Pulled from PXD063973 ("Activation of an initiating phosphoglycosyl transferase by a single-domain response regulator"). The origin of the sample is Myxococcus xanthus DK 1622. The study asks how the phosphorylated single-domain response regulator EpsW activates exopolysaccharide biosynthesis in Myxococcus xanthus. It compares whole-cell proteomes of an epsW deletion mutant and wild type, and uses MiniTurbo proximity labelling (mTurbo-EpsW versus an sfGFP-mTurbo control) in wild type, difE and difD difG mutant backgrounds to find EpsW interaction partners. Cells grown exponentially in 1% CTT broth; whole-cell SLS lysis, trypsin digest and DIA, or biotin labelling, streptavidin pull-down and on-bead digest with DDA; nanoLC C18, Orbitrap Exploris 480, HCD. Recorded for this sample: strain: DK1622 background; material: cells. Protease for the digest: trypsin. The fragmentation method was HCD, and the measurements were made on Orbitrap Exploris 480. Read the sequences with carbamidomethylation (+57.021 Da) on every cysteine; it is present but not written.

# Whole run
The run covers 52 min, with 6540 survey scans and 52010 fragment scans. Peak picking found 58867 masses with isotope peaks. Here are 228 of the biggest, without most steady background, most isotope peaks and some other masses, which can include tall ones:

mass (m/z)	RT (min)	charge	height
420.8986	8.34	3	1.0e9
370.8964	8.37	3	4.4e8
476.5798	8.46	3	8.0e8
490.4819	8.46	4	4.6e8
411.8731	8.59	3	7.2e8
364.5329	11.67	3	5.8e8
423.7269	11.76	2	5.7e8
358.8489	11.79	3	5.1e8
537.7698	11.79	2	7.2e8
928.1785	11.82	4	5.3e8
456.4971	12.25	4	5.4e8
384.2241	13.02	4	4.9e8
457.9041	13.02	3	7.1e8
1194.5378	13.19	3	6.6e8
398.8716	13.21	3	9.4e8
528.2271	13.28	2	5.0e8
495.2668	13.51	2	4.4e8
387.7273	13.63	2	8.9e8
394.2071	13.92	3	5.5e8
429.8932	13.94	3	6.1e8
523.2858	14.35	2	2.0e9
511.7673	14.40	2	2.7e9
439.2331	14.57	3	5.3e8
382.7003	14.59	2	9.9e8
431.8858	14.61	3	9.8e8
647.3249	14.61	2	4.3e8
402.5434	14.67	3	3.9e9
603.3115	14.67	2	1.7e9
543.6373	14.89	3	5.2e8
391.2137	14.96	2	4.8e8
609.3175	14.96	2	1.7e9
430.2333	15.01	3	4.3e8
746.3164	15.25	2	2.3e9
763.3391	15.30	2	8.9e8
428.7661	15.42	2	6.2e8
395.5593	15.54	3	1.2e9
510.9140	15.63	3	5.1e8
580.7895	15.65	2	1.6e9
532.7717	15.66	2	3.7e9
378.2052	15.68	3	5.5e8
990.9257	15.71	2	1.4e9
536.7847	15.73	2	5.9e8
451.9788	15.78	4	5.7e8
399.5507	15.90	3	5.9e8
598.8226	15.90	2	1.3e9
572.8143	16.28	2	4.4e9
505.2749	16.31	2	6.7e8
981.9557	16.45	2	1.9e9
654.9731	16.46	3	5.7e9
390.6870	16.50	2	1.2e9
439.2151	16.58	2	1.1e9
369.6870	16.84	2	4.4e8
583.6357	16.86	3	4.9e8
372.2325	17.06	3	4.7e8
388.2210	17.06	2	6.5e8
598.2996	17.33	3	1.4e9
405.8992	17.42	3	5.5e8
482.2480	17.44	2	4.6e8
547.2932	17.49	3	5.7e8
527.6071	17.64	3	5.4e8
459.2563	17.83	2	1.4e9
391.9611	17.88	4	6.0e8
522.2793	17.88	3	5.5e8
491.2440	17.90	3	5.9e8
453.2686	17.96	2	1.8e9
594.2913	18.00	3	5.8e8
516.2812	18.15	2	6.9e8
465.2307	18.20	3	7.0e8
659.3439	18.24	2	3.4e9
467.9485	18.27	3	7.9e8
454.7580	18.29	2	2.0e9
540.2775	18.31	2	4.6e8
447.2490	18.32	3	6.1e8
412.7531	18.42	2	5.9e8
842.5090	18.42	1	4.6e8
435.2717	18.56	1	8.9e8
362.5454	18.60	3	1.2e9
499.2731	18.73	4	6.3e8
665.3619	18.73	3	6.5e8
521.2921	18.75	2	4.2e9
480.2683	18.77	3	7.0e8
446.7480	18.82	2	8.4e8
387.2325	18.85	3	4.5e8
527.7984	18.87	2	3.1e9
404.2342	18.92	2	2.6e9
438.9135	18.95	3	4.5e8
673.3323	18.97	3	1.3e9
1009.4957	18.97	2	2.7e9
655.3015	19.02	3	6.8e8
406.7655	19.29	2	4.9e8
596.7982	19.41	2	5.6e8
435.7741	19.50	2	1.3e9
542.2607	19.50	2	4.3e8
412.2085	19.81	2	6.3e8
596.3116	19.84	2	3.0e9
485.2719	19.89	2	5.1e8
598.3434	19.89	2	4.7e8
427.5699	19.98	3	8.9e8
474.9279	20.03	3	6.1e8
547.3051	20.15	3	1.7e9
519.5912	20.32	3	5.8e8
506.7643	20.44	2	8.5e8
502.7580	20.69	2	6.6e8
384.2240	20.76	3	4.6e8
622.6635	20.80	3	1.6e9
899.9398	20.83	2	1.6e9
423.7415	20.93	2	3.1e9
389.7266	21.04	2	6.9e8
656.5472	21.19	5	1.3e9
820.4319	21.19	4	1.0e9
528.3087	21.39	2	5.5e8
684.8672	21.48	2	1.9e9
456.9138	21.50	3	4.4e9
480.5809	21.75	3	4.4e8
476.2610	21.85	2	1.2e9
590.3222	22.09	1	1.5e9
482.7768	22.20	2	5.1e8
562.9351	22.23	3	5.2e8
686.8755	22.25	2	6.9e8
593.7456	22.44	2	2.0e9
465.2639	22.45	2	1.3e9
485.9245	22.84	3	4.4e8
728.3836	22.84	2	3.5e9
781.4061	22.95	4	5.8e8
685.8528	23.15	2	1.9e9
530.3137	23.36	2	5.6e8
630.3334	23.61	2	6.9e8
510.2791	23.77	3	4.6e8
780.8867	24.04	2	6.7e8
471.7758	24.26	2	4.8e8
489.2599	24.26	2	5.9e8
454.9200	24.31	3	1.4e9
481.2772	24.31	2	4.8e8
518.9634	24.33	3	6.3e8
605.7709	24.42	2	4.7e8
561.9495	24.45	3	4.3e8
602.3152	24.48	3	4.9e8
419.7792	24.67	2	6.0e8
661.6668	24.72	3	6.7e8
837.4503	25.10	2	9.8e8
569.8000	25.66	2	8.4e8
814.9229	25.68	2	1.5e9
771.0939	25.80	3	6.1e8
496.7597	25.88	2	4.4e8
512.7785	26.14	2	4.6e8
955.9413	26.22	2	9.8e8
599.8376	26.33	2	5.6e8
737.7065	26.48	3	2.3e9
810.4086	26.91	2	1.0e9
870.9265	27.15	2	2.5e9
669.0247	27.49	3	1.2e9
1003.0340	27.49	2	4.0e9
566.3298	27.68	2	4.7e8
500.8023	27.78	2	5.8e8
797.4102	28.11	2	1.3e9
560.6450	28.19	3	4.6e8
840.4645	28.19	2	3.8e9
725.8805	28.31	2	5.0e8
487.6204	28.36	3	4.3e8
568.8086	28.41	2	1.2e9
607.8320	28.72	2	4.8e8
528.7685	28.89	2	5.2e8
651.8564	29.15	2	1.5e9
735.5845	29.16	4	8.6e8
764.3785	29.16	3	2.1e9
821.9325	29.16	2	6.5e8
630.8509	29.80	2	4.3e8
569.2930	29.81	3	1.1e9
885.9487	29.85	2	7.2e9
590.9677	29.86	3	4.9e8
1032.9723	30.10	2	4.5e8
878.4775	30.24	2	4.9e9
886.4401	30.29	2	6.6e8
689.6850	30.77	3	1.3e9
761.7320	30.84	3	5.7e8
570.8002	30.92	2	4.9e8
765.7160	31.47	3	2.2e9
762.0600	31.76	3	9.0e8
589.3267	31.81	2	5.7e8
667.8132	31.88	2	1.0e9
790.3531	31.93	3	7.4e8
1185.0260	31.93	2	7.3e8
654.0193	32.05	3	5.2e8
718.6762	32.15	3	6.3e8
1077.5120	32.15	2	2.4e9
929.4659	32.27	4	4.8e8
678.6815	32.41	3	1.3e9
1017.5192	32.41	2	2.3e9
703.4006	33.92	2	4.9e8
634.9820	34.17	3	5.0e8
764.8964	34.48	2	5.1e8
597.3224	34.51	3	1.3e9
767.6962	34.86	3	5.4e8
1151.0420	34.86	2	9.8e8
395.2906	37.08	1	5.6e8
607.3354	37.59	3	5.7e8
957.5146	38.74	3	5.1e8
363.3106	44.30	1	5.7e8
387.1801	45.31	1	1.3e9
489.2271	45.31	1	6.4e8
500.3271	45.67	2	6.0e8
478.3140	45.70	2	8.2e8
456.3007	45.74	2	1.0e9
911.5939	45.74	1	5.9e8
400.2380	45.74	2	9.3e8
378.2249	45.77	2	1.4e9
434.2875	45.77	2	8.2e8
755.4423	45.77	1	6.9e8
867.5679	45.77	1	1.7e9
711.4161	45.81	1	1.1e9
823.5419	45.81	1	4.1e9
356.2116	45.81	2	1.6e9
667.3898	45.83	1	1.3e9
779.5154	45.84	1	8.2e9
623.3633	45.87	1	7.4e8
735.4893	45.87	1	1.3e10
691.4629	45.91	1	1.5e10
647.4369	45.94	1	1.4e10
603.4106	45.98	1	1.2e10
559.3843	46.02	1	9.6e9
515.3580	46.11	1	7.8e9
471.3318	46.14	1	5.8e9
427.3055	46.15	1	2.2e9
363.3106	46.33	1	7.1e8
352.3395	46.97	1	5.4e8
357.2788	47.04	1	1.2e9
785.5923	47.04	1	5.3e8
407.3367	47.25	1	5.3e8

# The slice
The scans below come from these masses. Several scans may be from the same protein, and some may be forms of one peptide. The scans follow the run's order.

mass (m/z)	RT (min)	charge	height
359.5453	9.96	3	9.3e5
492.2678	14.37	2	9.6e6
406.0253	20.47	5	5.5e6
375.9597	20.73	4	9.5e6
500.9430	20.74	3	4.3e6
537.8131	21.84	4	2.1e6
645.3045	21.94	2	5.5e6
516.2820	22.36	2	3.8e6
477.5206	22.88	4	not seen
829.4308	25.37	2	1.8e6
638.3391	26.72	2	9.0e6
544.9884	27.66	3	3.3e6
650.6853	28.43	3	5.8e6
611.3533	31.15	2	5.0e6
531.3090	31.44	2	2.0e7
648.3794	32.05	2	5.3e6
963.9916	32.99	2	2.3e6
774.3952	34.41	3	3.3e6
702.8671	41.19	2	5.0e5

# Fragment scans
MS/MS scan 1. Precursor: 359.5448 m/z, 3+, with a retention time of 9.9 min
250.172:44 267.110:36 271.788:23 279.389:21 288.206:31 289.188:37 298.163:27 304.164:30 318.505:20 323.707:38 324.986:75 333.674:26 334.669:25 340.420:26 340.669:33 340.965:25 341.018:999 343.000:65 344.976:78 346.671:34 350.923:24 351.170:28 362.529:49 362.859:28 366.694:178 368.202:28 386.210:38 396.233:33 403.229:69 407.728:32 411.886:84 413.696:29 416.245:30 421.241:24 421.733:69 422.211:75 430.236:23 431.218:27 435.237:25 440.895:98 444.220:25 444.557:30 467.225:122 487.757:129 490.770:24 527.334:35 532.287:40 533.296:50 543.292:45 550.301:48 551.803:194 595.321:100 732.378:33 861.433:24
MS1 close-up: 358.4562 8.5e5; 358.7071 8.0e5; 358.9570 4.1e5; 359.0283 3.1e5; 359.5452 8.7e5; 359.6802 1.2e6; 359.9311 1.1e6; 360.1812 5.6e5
Proposed sequence: RKLEFNAAK
Probability: 65%
Lower-ranked matches: none
Protein: arsenite-transporting ATPase (MXAN_4041, Q1D553), if the peptide is right
Peak identities: 289.188 y3; 386.210 y4-NH3; 403.229 y4; 421.241 b7-H2O(2+); 421.733 b7-NH3(2+); 430.236 b7(2+); 527.334 b4; 550.301 y5

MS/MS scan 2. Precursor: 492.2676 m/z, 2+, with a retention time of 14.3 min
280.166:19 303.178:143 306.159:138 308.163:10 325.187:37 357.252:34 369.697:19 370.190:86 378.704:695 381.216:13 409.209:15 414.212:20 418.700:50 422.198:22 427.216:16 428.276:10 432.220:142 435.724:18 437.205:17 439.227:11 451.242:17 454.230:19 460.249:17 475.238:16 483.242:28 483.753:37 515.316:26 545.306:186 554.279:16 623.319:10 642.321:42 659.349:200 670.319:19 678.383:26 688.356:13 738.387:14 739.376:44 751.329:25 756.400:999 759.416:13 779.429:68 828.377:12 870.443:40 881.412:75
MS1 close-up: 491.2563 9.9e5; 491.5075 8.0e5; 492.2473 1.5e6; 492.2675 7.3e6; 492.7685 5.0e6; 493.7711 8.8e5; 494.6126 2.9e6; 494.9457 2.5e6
Proposed sequence: LNPNLEGAR
Probability: 99%
Lower-ranked matches: none
Protein: Terpene synthase (MXAN_6247, Q1CYZ7)
Peak identities: 303.178 y3; 308.163 b3-NH3; 325.187 b3; 369.697 y7-H2O(2+); 370.190 y7-NH3(2+); 378.704 y7(2+); 414.212 y4-H2O; 427.216 y8-NH3(2+); 432.220 y4; 435.724 y8(2+); 439.227 b4; 454.230 PNLE internal; 483.753 precursor-NH3(2+); 545.306 y5; 642.321 y6-NH3; 659.349 y6; 739.376 y7-NH3; 756.400 y7; 870.443 y8

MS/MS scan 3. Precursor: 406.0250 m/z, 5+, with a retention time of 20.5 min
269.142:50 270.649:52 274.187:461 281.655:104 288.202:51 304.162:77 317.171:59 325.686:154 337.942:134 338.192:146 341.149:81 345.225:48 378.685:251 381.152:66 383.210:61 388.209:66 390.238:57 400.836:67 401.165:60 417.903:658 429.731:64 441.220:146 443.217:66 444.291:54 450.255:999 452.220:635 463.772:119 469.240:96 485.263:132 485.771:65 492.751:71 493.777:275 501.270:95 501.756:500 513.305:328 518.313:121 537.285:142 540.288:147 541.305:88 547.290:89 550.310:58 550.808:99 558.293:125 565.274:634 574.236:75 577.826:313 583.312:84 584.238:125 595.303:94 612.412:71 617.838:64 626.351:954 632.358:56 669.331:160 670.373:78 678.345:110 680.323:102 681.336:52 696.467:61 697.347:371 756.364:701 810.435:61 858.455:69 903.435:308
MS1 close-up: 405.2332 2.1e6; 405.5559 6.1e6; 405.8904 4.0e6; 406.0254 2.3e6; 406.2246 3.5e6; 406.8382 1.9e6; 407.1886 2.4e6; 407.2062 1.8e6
Proposed sequence: LAHGDALPPEVFHTRPIR
Probability: 90%
Lower-ranked matches: none
Protein: Terpene synthase (MXAN_6247, Q1CYZ7)
Peak identities: 288.202 y2; 381.152 AHGD internal; 388.209 b8(2+); 390.238 y6(2+); 417.903 y10(3+); 450.255 y11(3+); 463.772 y7(2+); 513.305 y8(2+); 565.274 b6; 577.826 y9(2+); 617.838 y10-NH3(2+); 626.351 y10(2+)
Probably mixed in: VLVFSEVHER, charge 3, m/z 405.56; its peaks: 304.162 y2; 441.220 y3; 540.288 y4; 669.331 y5; 756.364 y6; 903.435 y7

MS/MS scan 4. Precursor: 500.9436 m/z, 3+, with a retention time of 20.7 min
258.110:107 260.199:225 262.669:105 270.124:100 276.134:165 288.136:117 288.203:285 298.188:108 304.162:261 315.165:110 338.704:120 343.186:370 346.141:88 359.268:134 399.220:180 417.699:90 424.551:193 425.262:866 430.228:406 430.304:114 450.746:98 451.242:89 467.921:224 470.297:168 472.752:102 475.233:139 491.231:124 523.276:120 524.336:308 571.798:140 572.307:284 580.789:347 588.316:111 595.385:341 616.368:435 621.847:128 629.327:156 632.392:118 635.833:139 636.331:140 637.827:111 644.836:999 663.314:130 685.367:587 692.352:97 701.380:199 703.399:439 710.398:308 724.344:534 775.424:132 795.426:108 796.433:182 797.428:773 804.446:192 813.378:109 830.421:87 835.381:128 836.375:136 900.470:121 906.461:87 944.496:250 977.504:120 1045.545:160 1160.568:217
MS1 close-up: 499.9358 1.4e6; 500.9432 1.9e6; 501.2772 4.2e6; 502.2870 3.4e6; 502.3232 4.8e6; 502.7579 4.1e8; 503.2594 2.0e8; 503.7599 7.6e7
Proposed sequence: VLKDTFSDAVHLR
Probability: 99%
Lower-ranked matches: none
Protein: Terpene synthase (MXAN_6247, Q1CYZ7)
Peak identities: 262.669 y4(2+); 288.203 y2; 298.188 y5(2+); 399.220 y7(2+); 425.262 y3; 430.228 y11(3+); 467.921 y12(3+); 472.752 y8(2+); 523.276 y9(2+); 524.336 y4; 580.789 y10(2+); 635.833 y11-H2O(2+); 636.331 y11-H2O(2+) iso1; 644.836 y11(2+); 701.380 y12(2+); 710.398 y6; 797.428 y7; 906.461 b8; 944.496 y8; 977.504 b9; 1045.545 y9; 1160.568 y10
Probably mixed in: LKEVLNTSDAAVLK, charge 3, m/z 500.96; its peaks: 260.199 y2; 359.268 y3; 430.304 y4; 470.297 b4; 616.368 y6; 703.399 y7; 804.446 y8

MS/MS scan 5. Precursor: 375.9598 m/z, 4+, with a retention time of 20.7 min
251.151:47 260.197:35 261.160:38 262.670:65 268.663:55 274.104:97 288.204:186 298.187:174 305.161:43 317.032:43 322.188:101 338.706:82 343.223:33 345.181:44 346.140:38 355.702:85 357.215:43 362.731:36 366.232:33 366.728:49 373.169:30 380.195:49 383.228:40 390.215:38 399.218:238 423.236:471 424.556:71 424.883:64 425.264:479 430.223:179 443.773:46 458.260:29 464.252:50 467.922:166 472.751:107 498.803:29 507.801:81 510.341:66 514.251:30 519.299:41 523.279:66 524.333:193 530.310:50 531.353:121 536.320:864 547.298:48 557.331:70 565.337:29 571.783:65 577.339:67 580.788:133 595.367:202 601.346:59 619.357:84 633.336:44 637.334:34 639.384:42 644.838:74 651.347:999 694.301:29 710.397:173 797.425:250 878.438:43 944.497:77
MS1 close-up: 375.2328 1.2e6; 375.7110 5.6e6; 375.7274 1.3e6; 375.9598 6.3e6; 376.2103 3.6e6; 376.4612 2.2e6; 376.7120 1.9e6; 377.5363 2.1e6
The same neutral mass as scan 4, at another charge and at about the same time. The peaks in common include scan 4's y7(2+), y8, y8(2+), y9(2+), y10(2+), y11(2+), y11(3+) and y12(3+).
Proposed sequence: VLKDTFSDAVHLR
Probability: 99%
Lower-ranked matches: none
Protein: Terpene synthase (MXAN_6247, Q1CYZ7)
Peak identities: 251.151 HL internal; 262.670 y4(2+); 274.104 SDA internal; 288.204 y2; 298.187 y5(2+); 355.702 y6(2+); 357.215 LKD internal; 390.215 y7-H2O(2+); 399.218 y7(2+); 425.264 y3; 430.223 y11(3+); 458.260 LKDT internal; 467.922 y12(3+); 472.751 y8(2+); 523.279 y9(2+); 524.333 y4; 557.331 b5; 571.783 y10-H2O(2+); 580.788 y10(2+); 595.367 y5; 644.838 y11(2+); 710.397 y6; 797.425 y7; 944.497 y8

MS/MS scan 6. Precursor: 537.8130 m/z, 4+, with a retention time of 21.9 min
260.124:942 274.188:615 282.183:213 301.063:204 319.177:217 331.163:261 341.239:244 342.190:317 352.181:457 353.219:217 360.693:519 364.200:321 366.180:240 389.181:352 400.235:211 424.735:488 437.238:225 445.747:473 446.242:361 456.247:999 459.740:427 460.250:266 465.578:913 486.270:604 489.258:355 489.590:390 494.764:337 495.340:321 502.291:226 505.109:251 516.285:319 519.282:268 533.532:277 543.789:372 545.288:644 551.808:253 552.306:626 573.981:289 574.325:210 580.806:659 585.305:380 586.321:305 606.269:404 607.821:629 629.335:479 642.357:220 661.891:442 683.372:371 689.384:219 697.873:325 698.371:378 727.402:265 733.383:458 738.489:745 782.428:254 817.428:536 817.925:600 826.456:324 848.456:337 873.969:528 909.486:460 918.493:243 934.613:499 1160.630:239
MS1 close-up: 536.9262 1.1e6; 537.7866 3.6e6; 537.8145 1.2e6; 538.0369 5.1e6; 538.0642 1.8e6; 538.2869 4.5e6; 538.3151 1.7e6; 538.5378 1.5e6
Proposed sequence: LKNFSHVPYQPVGPVKLPK
Probability: 90%
Lower-ranked matches: none
Protein: Terpene synthase (MXAN_6247, Q1CYZ7)
Peak identities: 341.239 y6(2+); 364.200 b6(2+); 486.270 b4-NH3; 543.789 b9(2+); 607.821 b10(2+); 661.891 y12(2+); 727.402 b6; 738.489 y7; 826.456 b7; 934.613 y9

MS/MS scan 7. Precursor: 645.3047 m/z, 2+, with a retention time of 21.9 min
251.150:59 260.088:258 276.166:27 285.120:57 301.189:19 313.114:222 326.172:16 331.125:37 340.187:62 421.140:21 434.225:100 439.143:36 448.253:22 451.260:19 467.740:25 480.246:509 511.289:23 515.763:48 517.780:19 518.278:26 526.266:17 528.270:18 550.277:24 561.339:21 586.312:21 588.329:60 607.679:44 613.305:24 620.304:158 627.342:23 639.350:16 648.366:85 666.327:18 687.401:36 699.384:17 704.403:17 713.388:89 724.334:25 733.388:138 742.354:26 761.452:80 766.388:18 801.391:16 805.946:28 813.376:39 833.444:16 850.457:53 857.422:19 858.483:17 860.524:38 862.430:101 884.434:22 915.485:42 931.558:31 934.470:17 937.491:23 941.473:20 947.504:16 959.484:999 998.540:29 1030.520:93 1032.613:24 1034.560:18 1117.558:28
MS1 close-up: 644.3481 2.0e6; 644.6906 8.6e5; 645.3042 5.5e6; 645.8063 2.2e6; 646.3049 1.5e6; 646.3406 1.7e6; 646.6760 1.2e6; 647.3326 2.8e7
Proposed sequence: DGSAPEIWSEAK
Probability: 99%
Lower-ranked matches: none
Protein: Terpene synthase (MXAN_6247, Q1CYZ7)
Peak identities: 260.088 b3; 313.114 b4-H2O; 331.125 b4; 340.187 PEI internal; 434.225 y4; 480.246 y8(2+); 515.763 y9(2+); 526.266 PEIW internal; 550.277 y10-H2O(2+); 620.304 y5; 733.388 y6; 862.430 y7; 941.473 y8-H2O; 959.484 y8; 1030.520 y9; 1117.558 y10
Probably mixed in: HLTYKEQTAVLSIATTR, charge 3, m/z 644.69; its peaks: 251.150 b2; 276.166 y2; 448.253 y4; 561.339 y5; 648.366 y6; 761.452 y7; 860.524 y8; 931.558 y9; 1032.613 y10

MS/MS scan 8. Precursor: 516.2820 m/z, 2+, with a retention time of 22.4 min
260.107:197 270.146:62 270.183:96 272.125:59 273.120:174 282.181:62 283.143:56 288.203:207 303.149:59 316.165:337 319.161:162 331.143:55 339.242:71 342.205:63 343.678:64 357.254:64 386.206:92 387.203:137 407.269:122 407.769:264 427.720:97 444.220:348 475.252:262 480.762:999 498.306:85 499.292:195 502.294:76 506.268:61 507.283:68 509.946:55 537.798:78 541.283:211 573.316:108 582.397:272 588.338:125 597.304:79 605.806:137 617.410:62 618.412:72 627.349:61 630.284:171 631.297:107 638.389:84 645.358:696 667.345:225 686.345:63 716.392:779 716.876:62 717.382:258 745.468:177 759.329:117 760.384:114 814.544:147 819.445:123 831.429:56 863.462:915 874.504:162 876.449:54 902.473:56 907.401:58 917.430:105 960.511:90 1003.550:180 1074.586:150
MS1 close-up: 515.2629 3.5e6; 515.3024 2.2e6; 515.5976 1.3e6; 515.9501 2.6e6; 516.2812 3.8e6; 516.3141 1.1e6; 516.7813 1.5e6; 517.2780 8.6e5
Proposed sequence: APFAGLGVDGK
Probability: 99%
Lower-ranked matches: none
Protein: DAGKc domain-containing protein (MXAN_3191, Q1D7I1)
Peak identities: 272.125 GVD internal; 316.165 b3; 319.161 y3; 387.203 b4; 444.220 b5; 475.252 y5; 480.762 y10(2+); 507.283 precursor-H2O(2+); 588.338 y6; 627.349 y7-H2O; 645.358 y7; 716.392 y8; 863.462 y9; 960.511 y10
Probably mixed in: IVGMAAEEYPKLPK, charge 3, m/z 515.95; its peaks: 270.183 b3; 582.397 y5; 874.504 y7; 1003.550 y8; 1074.586 y9

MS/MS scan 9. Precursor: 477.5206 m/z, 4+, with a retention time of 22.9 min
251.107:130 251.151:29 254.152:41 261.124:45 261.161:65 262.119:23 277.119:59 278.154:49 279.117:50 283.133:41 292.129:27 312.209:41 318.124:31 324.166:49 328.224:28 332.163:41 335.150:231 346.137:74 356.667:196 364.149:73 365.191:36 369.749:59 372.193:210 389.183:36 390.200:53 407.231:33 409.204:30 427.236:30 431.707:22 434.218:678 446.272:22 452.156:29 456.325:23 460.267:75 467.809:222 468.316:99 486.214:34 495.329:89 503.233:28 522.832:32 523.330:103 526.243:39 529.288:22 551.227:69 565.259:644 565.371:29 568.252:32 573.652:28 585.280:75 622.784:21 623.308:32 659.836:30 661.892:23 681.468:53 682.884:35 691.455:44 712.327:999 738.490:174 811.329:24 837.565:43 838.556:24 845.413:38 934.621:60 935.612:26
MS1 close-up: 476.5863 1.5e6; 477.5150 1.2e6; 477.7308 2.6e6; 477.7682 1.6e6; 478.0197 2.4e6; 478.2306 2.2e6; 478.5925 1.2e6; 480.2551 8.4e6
Compared with scan 6, this peptide measures about 241.17 Da lighter. Recurring here: scan 6's y7, y9 and y12(2+). Moved by the same mass: that scan's b7 to 585.280 (b5 here).
Proposed sequence: NFSHVPYQPVGPVKLPK
Probability: 90%
Lower-ranked matches: none
Protein: Terpene synthase (MXAN_6247, Q1CYZ7)
Peak identities: 262.119 b2; 312.209 y9(3+); 369.749 y7(2+); 467.809 y9(2+); 468.316 y4-NH3; 486.214 b4; 523.330 y10-NH3(2+); 568.252 b5-NH3; 585.280 b5; 661.892 y12(2+); 681.468 y6; 738.490 y7; 837.565 y8; 934.621 y9

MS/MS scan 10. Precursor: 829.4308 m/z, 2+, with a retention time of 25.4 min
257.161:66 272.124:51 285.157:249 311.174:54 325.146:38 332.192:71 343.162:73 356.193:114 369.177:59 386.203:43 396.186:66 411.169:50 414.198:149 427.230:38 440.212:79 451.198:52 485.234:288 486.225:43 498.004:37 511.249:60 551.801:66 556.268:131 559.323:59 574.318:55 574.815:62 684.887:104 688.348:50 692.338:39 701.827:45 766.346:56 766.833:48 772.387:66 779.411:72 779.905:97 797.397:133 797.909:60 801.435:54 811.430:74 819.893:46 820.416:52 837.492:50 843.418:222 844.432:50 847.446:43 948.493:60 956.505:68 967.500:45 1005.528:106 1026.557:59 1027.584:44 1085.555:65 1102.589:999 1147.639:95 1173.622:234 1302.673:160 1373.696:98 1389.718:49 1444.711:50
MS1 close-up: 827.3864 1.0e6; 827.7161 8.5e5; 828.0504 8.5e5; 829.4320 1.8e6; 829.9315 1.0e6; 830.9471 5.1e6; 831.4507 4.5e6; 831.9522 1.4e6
Proposed sequence: AAAAAEAPGFLEQVGQK
Probability: 99%
Lower-ranked matches: none
Protein: arsenite-transporting ATPase (MXAN_4041, Q1D553)
Peak identities: 257.161 y2-H2O; 272.124 AAE internal; 285.157 b4; 332.192 y3; 343.162 AAAE internal; 356.193 b5; 369.177 AEAP internal; 414.198 EQVG internal; 485.234 b6; 551.801 y10(2+); 556.268 b7; 559.323 y5; 692.338 b9-H2O; 801.435 y7; 820.416 precursor-H2O(2+); 1005.528 y9; 1085.555 y10-NH3; 1102.589 y10; 1173.622 y11; 1302.673 y12; 1373.696 y13

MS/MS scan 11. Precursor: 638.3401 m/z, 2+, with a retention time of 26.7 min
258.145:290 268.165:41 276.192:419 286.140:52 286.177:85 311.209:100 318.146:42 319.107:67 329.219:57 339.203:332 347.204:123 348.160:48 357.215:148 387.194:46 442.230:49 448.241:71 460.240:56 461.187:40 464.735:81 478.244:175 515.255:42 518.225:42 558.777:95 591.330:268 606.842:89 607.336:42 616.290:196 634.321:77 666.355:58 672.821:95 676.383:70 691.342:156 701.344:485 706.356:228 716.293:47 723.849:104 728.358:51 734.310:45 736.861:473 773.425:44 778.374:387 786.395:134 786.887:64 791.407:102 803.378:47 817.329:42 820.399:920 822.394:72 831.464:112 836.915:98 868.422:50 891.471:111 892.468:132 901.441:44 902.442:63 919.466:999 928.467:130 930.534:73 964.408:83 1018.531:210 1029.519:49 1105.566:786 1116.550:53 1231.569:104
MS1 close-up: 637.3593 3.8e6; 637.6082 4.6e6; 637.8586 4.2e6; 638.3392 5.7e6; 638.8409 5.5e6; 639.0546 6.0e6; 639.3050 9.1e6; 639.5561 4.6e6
Proposed sequence: AVSVVNDLMTAR
Probability: 99%
Lower-ranked matches: none
Protein: Terpene synthase (MXAN_6247, Q1CYZ7)
Peak identities: 258.145 b3; 268.165 VSV-H2O internal; 286.177 VSV internal; 329.219 a4; 339.203 b4-H2O; 347.204 y3; 357.215 b4; 442.230 VNDL internal; 460.240 y8(2+); 478.244 y4; 591.330 y5; 706.356 y6; 803.378 y7-NH3; 820.399 y7; 902.442 y8-NH3; 919.466 y8; 1018.531 y9; 1105.566 y10
Probably mixed in: VADTMESFTVAGIDSTHDEMLRK, charge 4, m/z 639.05; its peaks: 286.140 b3; 518.225 b5; 676.383 y5; 791.407 y6; 928.467 y7; 1029.519 y8; 1116.550 y9; 1231.569 y10

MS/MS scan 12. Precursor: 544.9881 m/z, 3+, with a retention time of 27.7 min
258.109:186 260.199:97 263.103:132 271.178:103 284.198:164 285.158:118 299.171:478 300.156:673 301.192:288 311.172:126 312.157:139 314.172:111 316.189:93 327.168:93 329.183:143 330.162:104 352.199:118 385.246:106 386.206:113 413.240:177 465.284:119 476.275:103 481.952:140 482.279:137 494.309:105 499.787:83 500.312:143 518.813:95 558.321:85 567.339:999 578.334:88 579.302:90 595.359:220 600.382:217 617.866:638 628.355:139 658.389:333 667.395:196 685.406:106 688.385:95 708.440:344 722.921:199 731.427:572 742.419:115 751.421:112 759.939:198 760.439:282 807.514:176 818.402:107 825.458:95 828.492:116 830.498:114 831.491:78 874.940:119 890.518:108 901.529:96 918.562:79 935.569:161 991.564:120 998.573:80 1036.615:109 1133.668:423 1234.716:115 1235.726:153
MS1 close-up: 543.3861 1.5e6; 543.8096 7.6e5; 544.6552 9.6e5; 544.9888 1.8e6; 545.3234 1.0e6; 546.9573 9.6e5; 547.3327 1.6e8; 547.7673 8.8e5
Proposed sequence: LGQVTPTQVLTHLPK via the M+1 peak
Probability: 99%
Lower-ranked matches: none
Protein: DAGKc domain-containing protein (MXAN_3191, Q1D7I1)
Peak identities: 271.178 a3; 285.158 GQV internal; 299.171 b3; 300.156 TPT internal; 311.172 QVT-H2O internal; 327.168 PTQ internal; 329.183 QVT internal; 352.199 LTH internal; 386.206 GQVT internal; 465.284 LTHL internal; 494.309 y4; 518.813 y9(2+); 567.339 y10(2+); 578.334 b6-H2O; 595.359 y5; 617.866 y11(2+); 658.389 y12-H2O(2+); 667.395 y12(2+); 708.440 y6; 722.921 y13-NH3(2+); 731.427 y13(2+); 751.421 y14-NH3(2+); 759.939 y14(2+); 760.439 y14(2+) iso1; 807.514 y7; 825.458 b8; 935.569 y8; 1036.615 y9; 1133.668 y10; 1234.716 y11; 1235.726 y11 iso1

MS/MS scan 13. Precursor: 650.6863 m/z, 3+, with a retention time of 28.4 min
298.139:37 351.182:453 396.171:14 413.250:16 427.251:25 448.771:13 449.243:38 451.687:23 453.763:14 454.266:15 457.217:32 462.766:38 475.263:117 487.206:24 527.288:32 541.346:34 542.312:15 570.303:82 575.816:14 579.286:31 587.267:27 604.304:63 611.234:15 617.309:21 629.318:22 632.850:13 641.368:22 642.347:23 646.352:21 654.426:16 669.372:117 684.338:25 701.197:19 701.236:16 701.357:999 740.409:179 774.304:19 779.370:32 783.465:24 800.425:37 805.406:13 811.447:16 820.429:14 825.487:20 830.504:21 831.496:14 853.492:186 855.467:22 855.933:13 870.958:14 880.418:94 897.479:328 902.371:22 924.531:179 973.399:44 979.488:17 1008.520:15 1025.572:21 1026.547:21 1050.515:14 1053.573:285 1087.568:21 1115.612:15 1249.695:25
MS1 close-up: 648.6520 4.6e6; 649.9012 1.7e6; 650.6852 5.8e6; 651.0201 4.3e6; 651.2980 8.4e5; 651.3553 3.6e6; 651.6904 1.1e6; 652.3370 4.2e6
Proposed sequence: TAFHLVALAEPVPEAQTR
Probability: 99%
Lower-ranked matches: none
Protein: arsenite-transporting ATPase (MXAN_4041, Q1D553)
Peak identities: 298.139 AEP internal; 351.182 y6(2+); 427.251 b8(2+); 449.243 y8(2+); 453.763 b9-H2O(2+); 454.266 b9-H2O(2+) iso1; 457.217 b4; 462.766 b9(2+); 475.263 y4; 527.288 b10(2+); 542.312 a5; 570.303 b5; 575.816 b11(2+); 604.304 y5; 669.372 b6; 701.357 y6; 740.409 b7; 800.425 y7; 853.492 b8; 897.479 y8; 924.531 b9; 1008.520 y9-H2O; 1025.572 a10; 1053.573 b10; 1249.695 b12
Probably mixed in: TGHEDAYQAVTEAFDAAR, charge 3, m/z 651.30; its peaks: 579.286 y5; 774.304 b7; 779.370 y7; 880.418 y8; 973.399 b9; 979.488 y9; 1050.515 y10

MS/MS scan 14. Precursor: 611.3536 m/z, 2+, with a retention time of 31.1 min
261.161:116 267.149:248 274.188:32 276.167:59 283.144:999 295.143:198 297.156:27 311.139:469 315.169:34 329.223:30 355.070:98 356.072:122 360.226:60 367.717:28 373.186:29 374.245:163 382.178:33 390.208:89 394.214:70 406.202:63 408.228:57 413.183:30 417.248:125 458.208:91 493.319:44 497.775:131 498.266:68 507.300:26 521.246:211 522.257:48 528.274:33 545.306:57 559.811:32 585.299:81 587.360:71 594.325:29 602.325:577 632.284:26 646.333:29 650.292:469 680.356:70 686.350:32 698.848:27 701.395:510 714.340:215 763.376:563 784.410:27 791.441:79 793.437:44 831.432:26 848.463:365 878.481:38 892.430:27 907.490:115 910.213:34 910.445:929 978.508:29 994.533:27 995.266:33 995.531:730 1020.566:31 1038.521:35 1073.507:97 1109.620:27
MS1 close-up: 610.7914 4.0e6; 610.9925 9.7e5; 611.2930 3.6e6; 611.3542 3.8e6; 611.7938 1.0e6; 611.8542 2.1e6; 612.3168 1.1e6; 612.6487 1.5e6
Proposed sequence: LIFFVGQGGVGK
Probability: 99%
Lower-ranked matches: none
Protein: arsenite-transporting ATPase (MXAN_4041, Q1D553)
Peak identities: 360.226 y4; 374.245 b3; 394.214 FFV internal; 408.228 IFF internal; 417.248 y5; 498.266 y10(2+); 507.300 IFFV internal; 528.274 y6-NH3; 545.306 y6; 585.299 y7-NH3; 602.325 y7; 701.395 y8; 831.432 y9-NH3; 848.463 y9; 978.508 y10-NH3; 995.531 y10

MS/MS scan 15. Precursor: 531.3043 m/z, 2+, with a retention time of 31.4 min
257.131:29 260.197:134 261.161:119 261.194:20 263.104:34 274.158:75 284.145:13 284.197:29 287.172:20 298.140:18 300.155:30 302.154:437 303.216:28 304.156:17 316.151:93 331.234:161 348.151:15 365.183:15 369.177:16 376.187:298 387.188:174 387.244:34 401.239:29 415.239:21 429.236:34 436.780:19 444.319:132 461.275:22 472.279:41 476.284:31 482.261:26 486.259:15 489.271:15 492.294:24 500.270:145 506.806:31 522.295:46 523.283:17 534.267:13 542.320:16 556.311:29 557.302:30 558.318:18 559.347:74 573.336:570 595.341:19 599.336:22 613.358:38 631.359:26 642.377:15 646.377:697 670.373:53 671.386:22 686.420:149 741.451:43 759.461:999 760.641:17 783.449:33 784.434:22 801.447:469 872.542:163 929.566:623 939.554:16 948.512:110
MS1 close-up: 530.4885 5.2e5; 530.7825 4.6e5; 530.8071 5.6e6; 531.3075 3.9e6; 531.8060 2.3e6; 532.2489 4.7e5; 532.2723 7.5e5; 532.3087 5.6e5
Proposed sequence: LFDLPTSLR
Probability: 90%
Lower-ranked matches: none
Protein: arsenite-transporting ATPase (MXAN_4041, Q1D553)
Peak identities: 261.161 b2; 287.172 y5(2+); 376.187 b3; 461.275 a4; 476.284 y4; 489.271 b4; 522.295 precursor-H2O(2+); 556.311 y5-NH3; 573.336 y5; 686.420 y6; 801.447 y7; 948.512 y8
Probably mixed in: MGILSDIALK, charge 2, m/z 530.81; its peaks: 260.197 y2; 302.154 b3; 331.234 y3; 415.239 b4; 444.319 y4; 559.347 y5; 646.377 y6; 759.461 y7; 872.542 y8; 929.566 y9

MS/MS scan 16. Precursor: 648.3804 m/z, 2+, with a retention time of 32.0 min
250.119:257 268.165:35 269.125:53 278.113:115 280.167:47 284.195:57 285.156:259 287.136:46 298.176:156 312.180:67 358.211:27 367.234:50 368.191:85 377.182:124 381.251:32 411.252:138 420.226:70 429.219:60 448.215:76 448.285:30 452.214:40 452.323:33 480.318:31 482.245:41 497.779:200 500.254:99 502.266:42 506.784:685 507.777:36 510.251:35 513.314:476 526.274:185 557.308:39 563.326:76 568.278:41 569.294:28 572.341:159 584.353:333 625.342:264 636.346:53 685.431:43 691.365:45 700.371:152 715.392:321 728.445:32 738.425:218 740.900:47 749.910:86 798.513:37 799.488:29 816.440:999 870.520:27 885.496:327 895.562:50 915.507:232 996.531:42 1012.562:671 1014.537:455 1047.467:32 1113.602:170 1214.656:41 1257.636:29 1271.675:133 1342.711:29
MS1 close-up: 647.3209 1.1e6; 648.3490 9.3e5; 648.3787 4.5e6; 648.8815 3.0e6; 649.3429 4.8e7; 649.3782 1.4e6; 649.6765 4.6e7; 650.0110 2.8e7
Proposed sequence: LGLPVTMAPALGR
Probability: 99%
Lower-ranked matches: none
Protein: arsenite-transporting ATPase (MXAN_4041, Q1D553)
Peak identities: 268.165 GLP internal; 280.167 PVT-H2O internal; 284.195 b3; 298.176 PVT internal; 367.234 GLPV internal; 381.251 b4; 429.219 PVTM internal; 452.323 a5; 480.318 b5; 497.779 y10-H2O(2+); 500.254 PVTMA internal; 506.784 y10(2+); 513.314 y5; 563.326 y11(2+); 584.353 y6; 715.392 y7; 816.440 y8; 915.507 y9; 1012.562 y10

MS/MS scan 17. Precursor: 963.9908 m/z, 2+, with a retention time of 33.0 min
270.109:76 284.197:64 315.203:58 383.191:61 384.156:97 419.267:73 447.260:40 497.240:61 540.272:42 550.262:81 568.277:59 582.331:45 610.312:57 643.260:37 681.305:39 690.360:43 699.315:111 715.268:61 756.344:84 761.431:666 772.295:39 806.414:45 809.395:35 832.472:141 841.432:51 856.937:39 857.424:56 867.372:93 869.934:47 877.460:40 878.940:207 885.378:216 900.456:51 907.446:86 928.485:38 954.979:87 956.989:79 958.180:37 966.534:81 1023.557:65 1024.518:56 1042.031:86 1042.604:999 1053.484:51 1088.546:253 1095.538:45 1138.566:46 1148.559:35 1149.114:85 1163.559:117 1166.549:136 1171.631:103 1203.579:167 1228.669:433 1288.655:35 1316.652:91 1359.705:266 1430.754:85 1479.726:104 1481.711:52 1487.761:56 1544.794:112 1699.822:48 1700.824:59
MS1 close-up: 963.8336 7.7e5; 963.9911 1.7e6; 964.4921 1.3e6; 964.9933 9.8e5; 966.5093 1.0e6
Proposed sequence: LGPDGGAMGEPLAPGATLFR
Probability: 99%
Lower-ranked matches: none
Protein: DAGKc domain-containing protein (MXAN_3191, Q1D7I1)
Peak identities: 270.109 GPD internal; 383.191 b4; 497.240 b6; 550.262 b7-H2O; 568.277 b7; 681.305 b8-H2O; 699.315 b8; 756.344 b9; 761.431 y7; 832.472 y8; 867.372 b10-H2O; 869.934 y18-H2O(2+); 878.940 y18(2+); 885.378 b10; 907.446 y19(2+); 954.979 precursor-H2O(2+); 1042.604 y10; 1148.559 b13-H2O; 1166.549 b13; 1171.631 y11; 1228.669 y12; 1359.705 y13; 1430.754 y14; 1487.761 y15; 1544.794 y16

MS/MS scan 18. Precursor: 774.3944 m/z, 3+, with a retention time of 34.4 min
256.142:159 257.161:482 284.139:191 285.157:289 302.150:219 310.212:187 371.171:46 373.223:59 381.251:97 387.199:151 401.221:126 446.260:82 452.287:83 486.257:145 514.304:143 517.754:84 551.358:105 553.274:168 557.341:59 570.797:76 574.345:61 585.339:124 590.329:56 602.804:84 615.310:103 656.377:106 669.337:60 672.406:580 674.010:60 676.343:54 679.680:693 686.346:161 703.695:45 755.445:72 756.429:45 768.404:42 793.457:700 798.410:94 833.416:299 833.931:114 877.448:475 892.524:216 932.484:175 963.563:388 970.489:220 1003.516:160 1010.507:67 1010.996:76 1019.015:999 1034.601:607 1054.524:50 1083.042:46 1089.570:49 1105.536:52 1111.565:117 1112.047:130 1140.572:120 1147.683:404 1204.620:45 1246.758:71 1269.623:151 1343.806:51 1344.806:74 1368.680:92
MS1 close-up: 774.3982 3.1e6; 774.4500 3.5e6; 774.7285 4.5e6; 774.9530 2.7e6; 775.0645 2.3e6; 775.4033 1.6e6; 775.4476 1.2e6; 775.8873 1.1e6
Proposed sequence: VGGAPWSANLVEHAVFAEVPDR
Probability: 99%
Lower-ranked matches: none
Protein: Terpene synthase (MXAN_6247, Q1CYZ7)
Peak identities: 257.161 a4; 285.157 b4; 371.171 PWS internal; 387.199 y3; 570.797 y10(2+); 615.310 y5; 669.337 PWSANL internal; 676.343 y12-NH3(2+); 686.346 y6; 798.410 y14(2+); 833.416 y7; 833.931 y15(2+); 877.448 y16(2+); 932.484 y8; 970.489 y17(2+); 1003.516 y9; 1010.507 y18-NH3(2+); 1019.015 y18(2+); 1054.524 y19(2+); 1083.042 y20(2+); 1111.565 y21(2+); 1140.572 y10; 1269.623 y11; 1368.680 y12

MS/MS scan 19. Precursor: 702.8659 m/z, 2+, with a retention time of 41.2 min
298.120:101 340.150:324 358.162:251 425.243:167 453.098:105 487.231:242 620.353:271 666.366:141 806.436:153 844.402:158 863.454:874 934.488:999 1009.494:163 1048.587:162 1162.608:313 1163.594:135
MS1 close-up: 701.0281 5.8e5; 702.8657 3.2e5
Proposed sequence: ELDIAGWFNALR
Probability: 99%
Lower-ranked matches: none
Protein: arsenite-transporting ATPase (MXAN_4041, Q1D553)
Peak identities: 340.150 b3-H2O; 358.162 b3; 620.353 y5; 806.436 y6; 863.454 y7; 934.488 y8; 1162.608 y10

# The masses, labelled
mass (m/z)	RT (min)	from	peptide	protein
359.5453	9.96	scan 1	RKLEFNAAK (uncertain)	arsenite-transporting ATPase (Q1D553), if the peptide is right
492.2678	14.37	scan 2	LNPNLEGAR	Terpene synthase (Q1CYZ7)
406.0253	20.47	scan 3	LAHGDALPPEVFHTRPIR	Terpene synthase (Q1CYZ7)
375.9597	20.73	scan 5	VLKDTFSDAVHLR	Terpene synthase (Q1CYZ7)
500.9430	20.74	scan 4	VLKDTFSDAVHLR	Terpene synthase (Q1CYZ7)
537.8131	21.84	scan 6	LKNFSHVPYQPVGPVKLPK	Terpene synthase (Q1CYZ7)
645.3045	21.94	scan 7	DGSAPEIWSEAK	Terpene synthase (Q1CYZ7)
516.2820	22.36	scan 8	APFAGLGVDGK	DAGKc domain-containing protein (Q1D7I1)
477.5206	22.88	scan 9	NFSHVPYQPVGPVKLPK	Terpene synthase (Q1CYZ7)
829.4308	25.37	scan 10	AAAAAEAPGFLEQVGQK	arsenite-transporting ATPase (Q1D553)
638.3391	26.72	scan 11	AVSVVNDLMTAR	Terpene synthase (Q1CYZ7)
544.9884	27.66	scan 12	LGQVTPTQVLTHLPK via the M+1 peak	DAGKc domain-containing protein (Q1D7I1)
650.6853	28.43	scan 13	TAFHLVALAEPVPEAQTR	arsenite-transporting ATPase (Q1D553)
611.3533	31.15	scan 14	LIFFVGQGGVGK	arsenite-transporting ATPase (Q1D553)
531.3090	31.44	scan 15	LFDLPTSLR	arsenite-transporting ATPase (Q1D553)
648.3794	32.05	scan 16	LGLPVTMAPALGR	arsenite-transporting ATPase (Q1D553)
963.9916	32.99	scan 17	LGPDGGAMGEPLAPGATLFR	DAGKc domain-containing protein (Q1D7I1)
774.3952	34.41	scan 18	VGGAPWSANLVEHAVFAEVPDR	Terpene synthase (Q1CYZ7)
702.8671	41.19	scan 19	ELDIAGWFNALR	arsenite-transporting ATPase (Q1D553)

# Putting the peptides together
- Scans 2, 3, 4, 5, 6, 7, 9, 11 and 18: 8 peptides of Terpene synthase (MXAN_6247, Q1CYZ7). These scans cover residues 23-31, 49-60, 197-218, 227-239, 374-392, 587-604 and 651-662 of its 755 residues.
- Scans 8, 12 and 17: 3 peptides of DAGKc domain-containing protein (MXAN_3191, Q1D7I1). These scans cover residues 164-174, 234-253 and 288-302 of its 363 residues.
- Scans 10, 13, 14, 15, 16 and 19: 6 peptides of arsenite-transporting ATPase (MXAN_4041, Q1D553). These scans cover residues 155-163, 186-202, 216-233, 348-359, 413-424 and 615-627 of its 655 residues. Scan 1 may belong here too.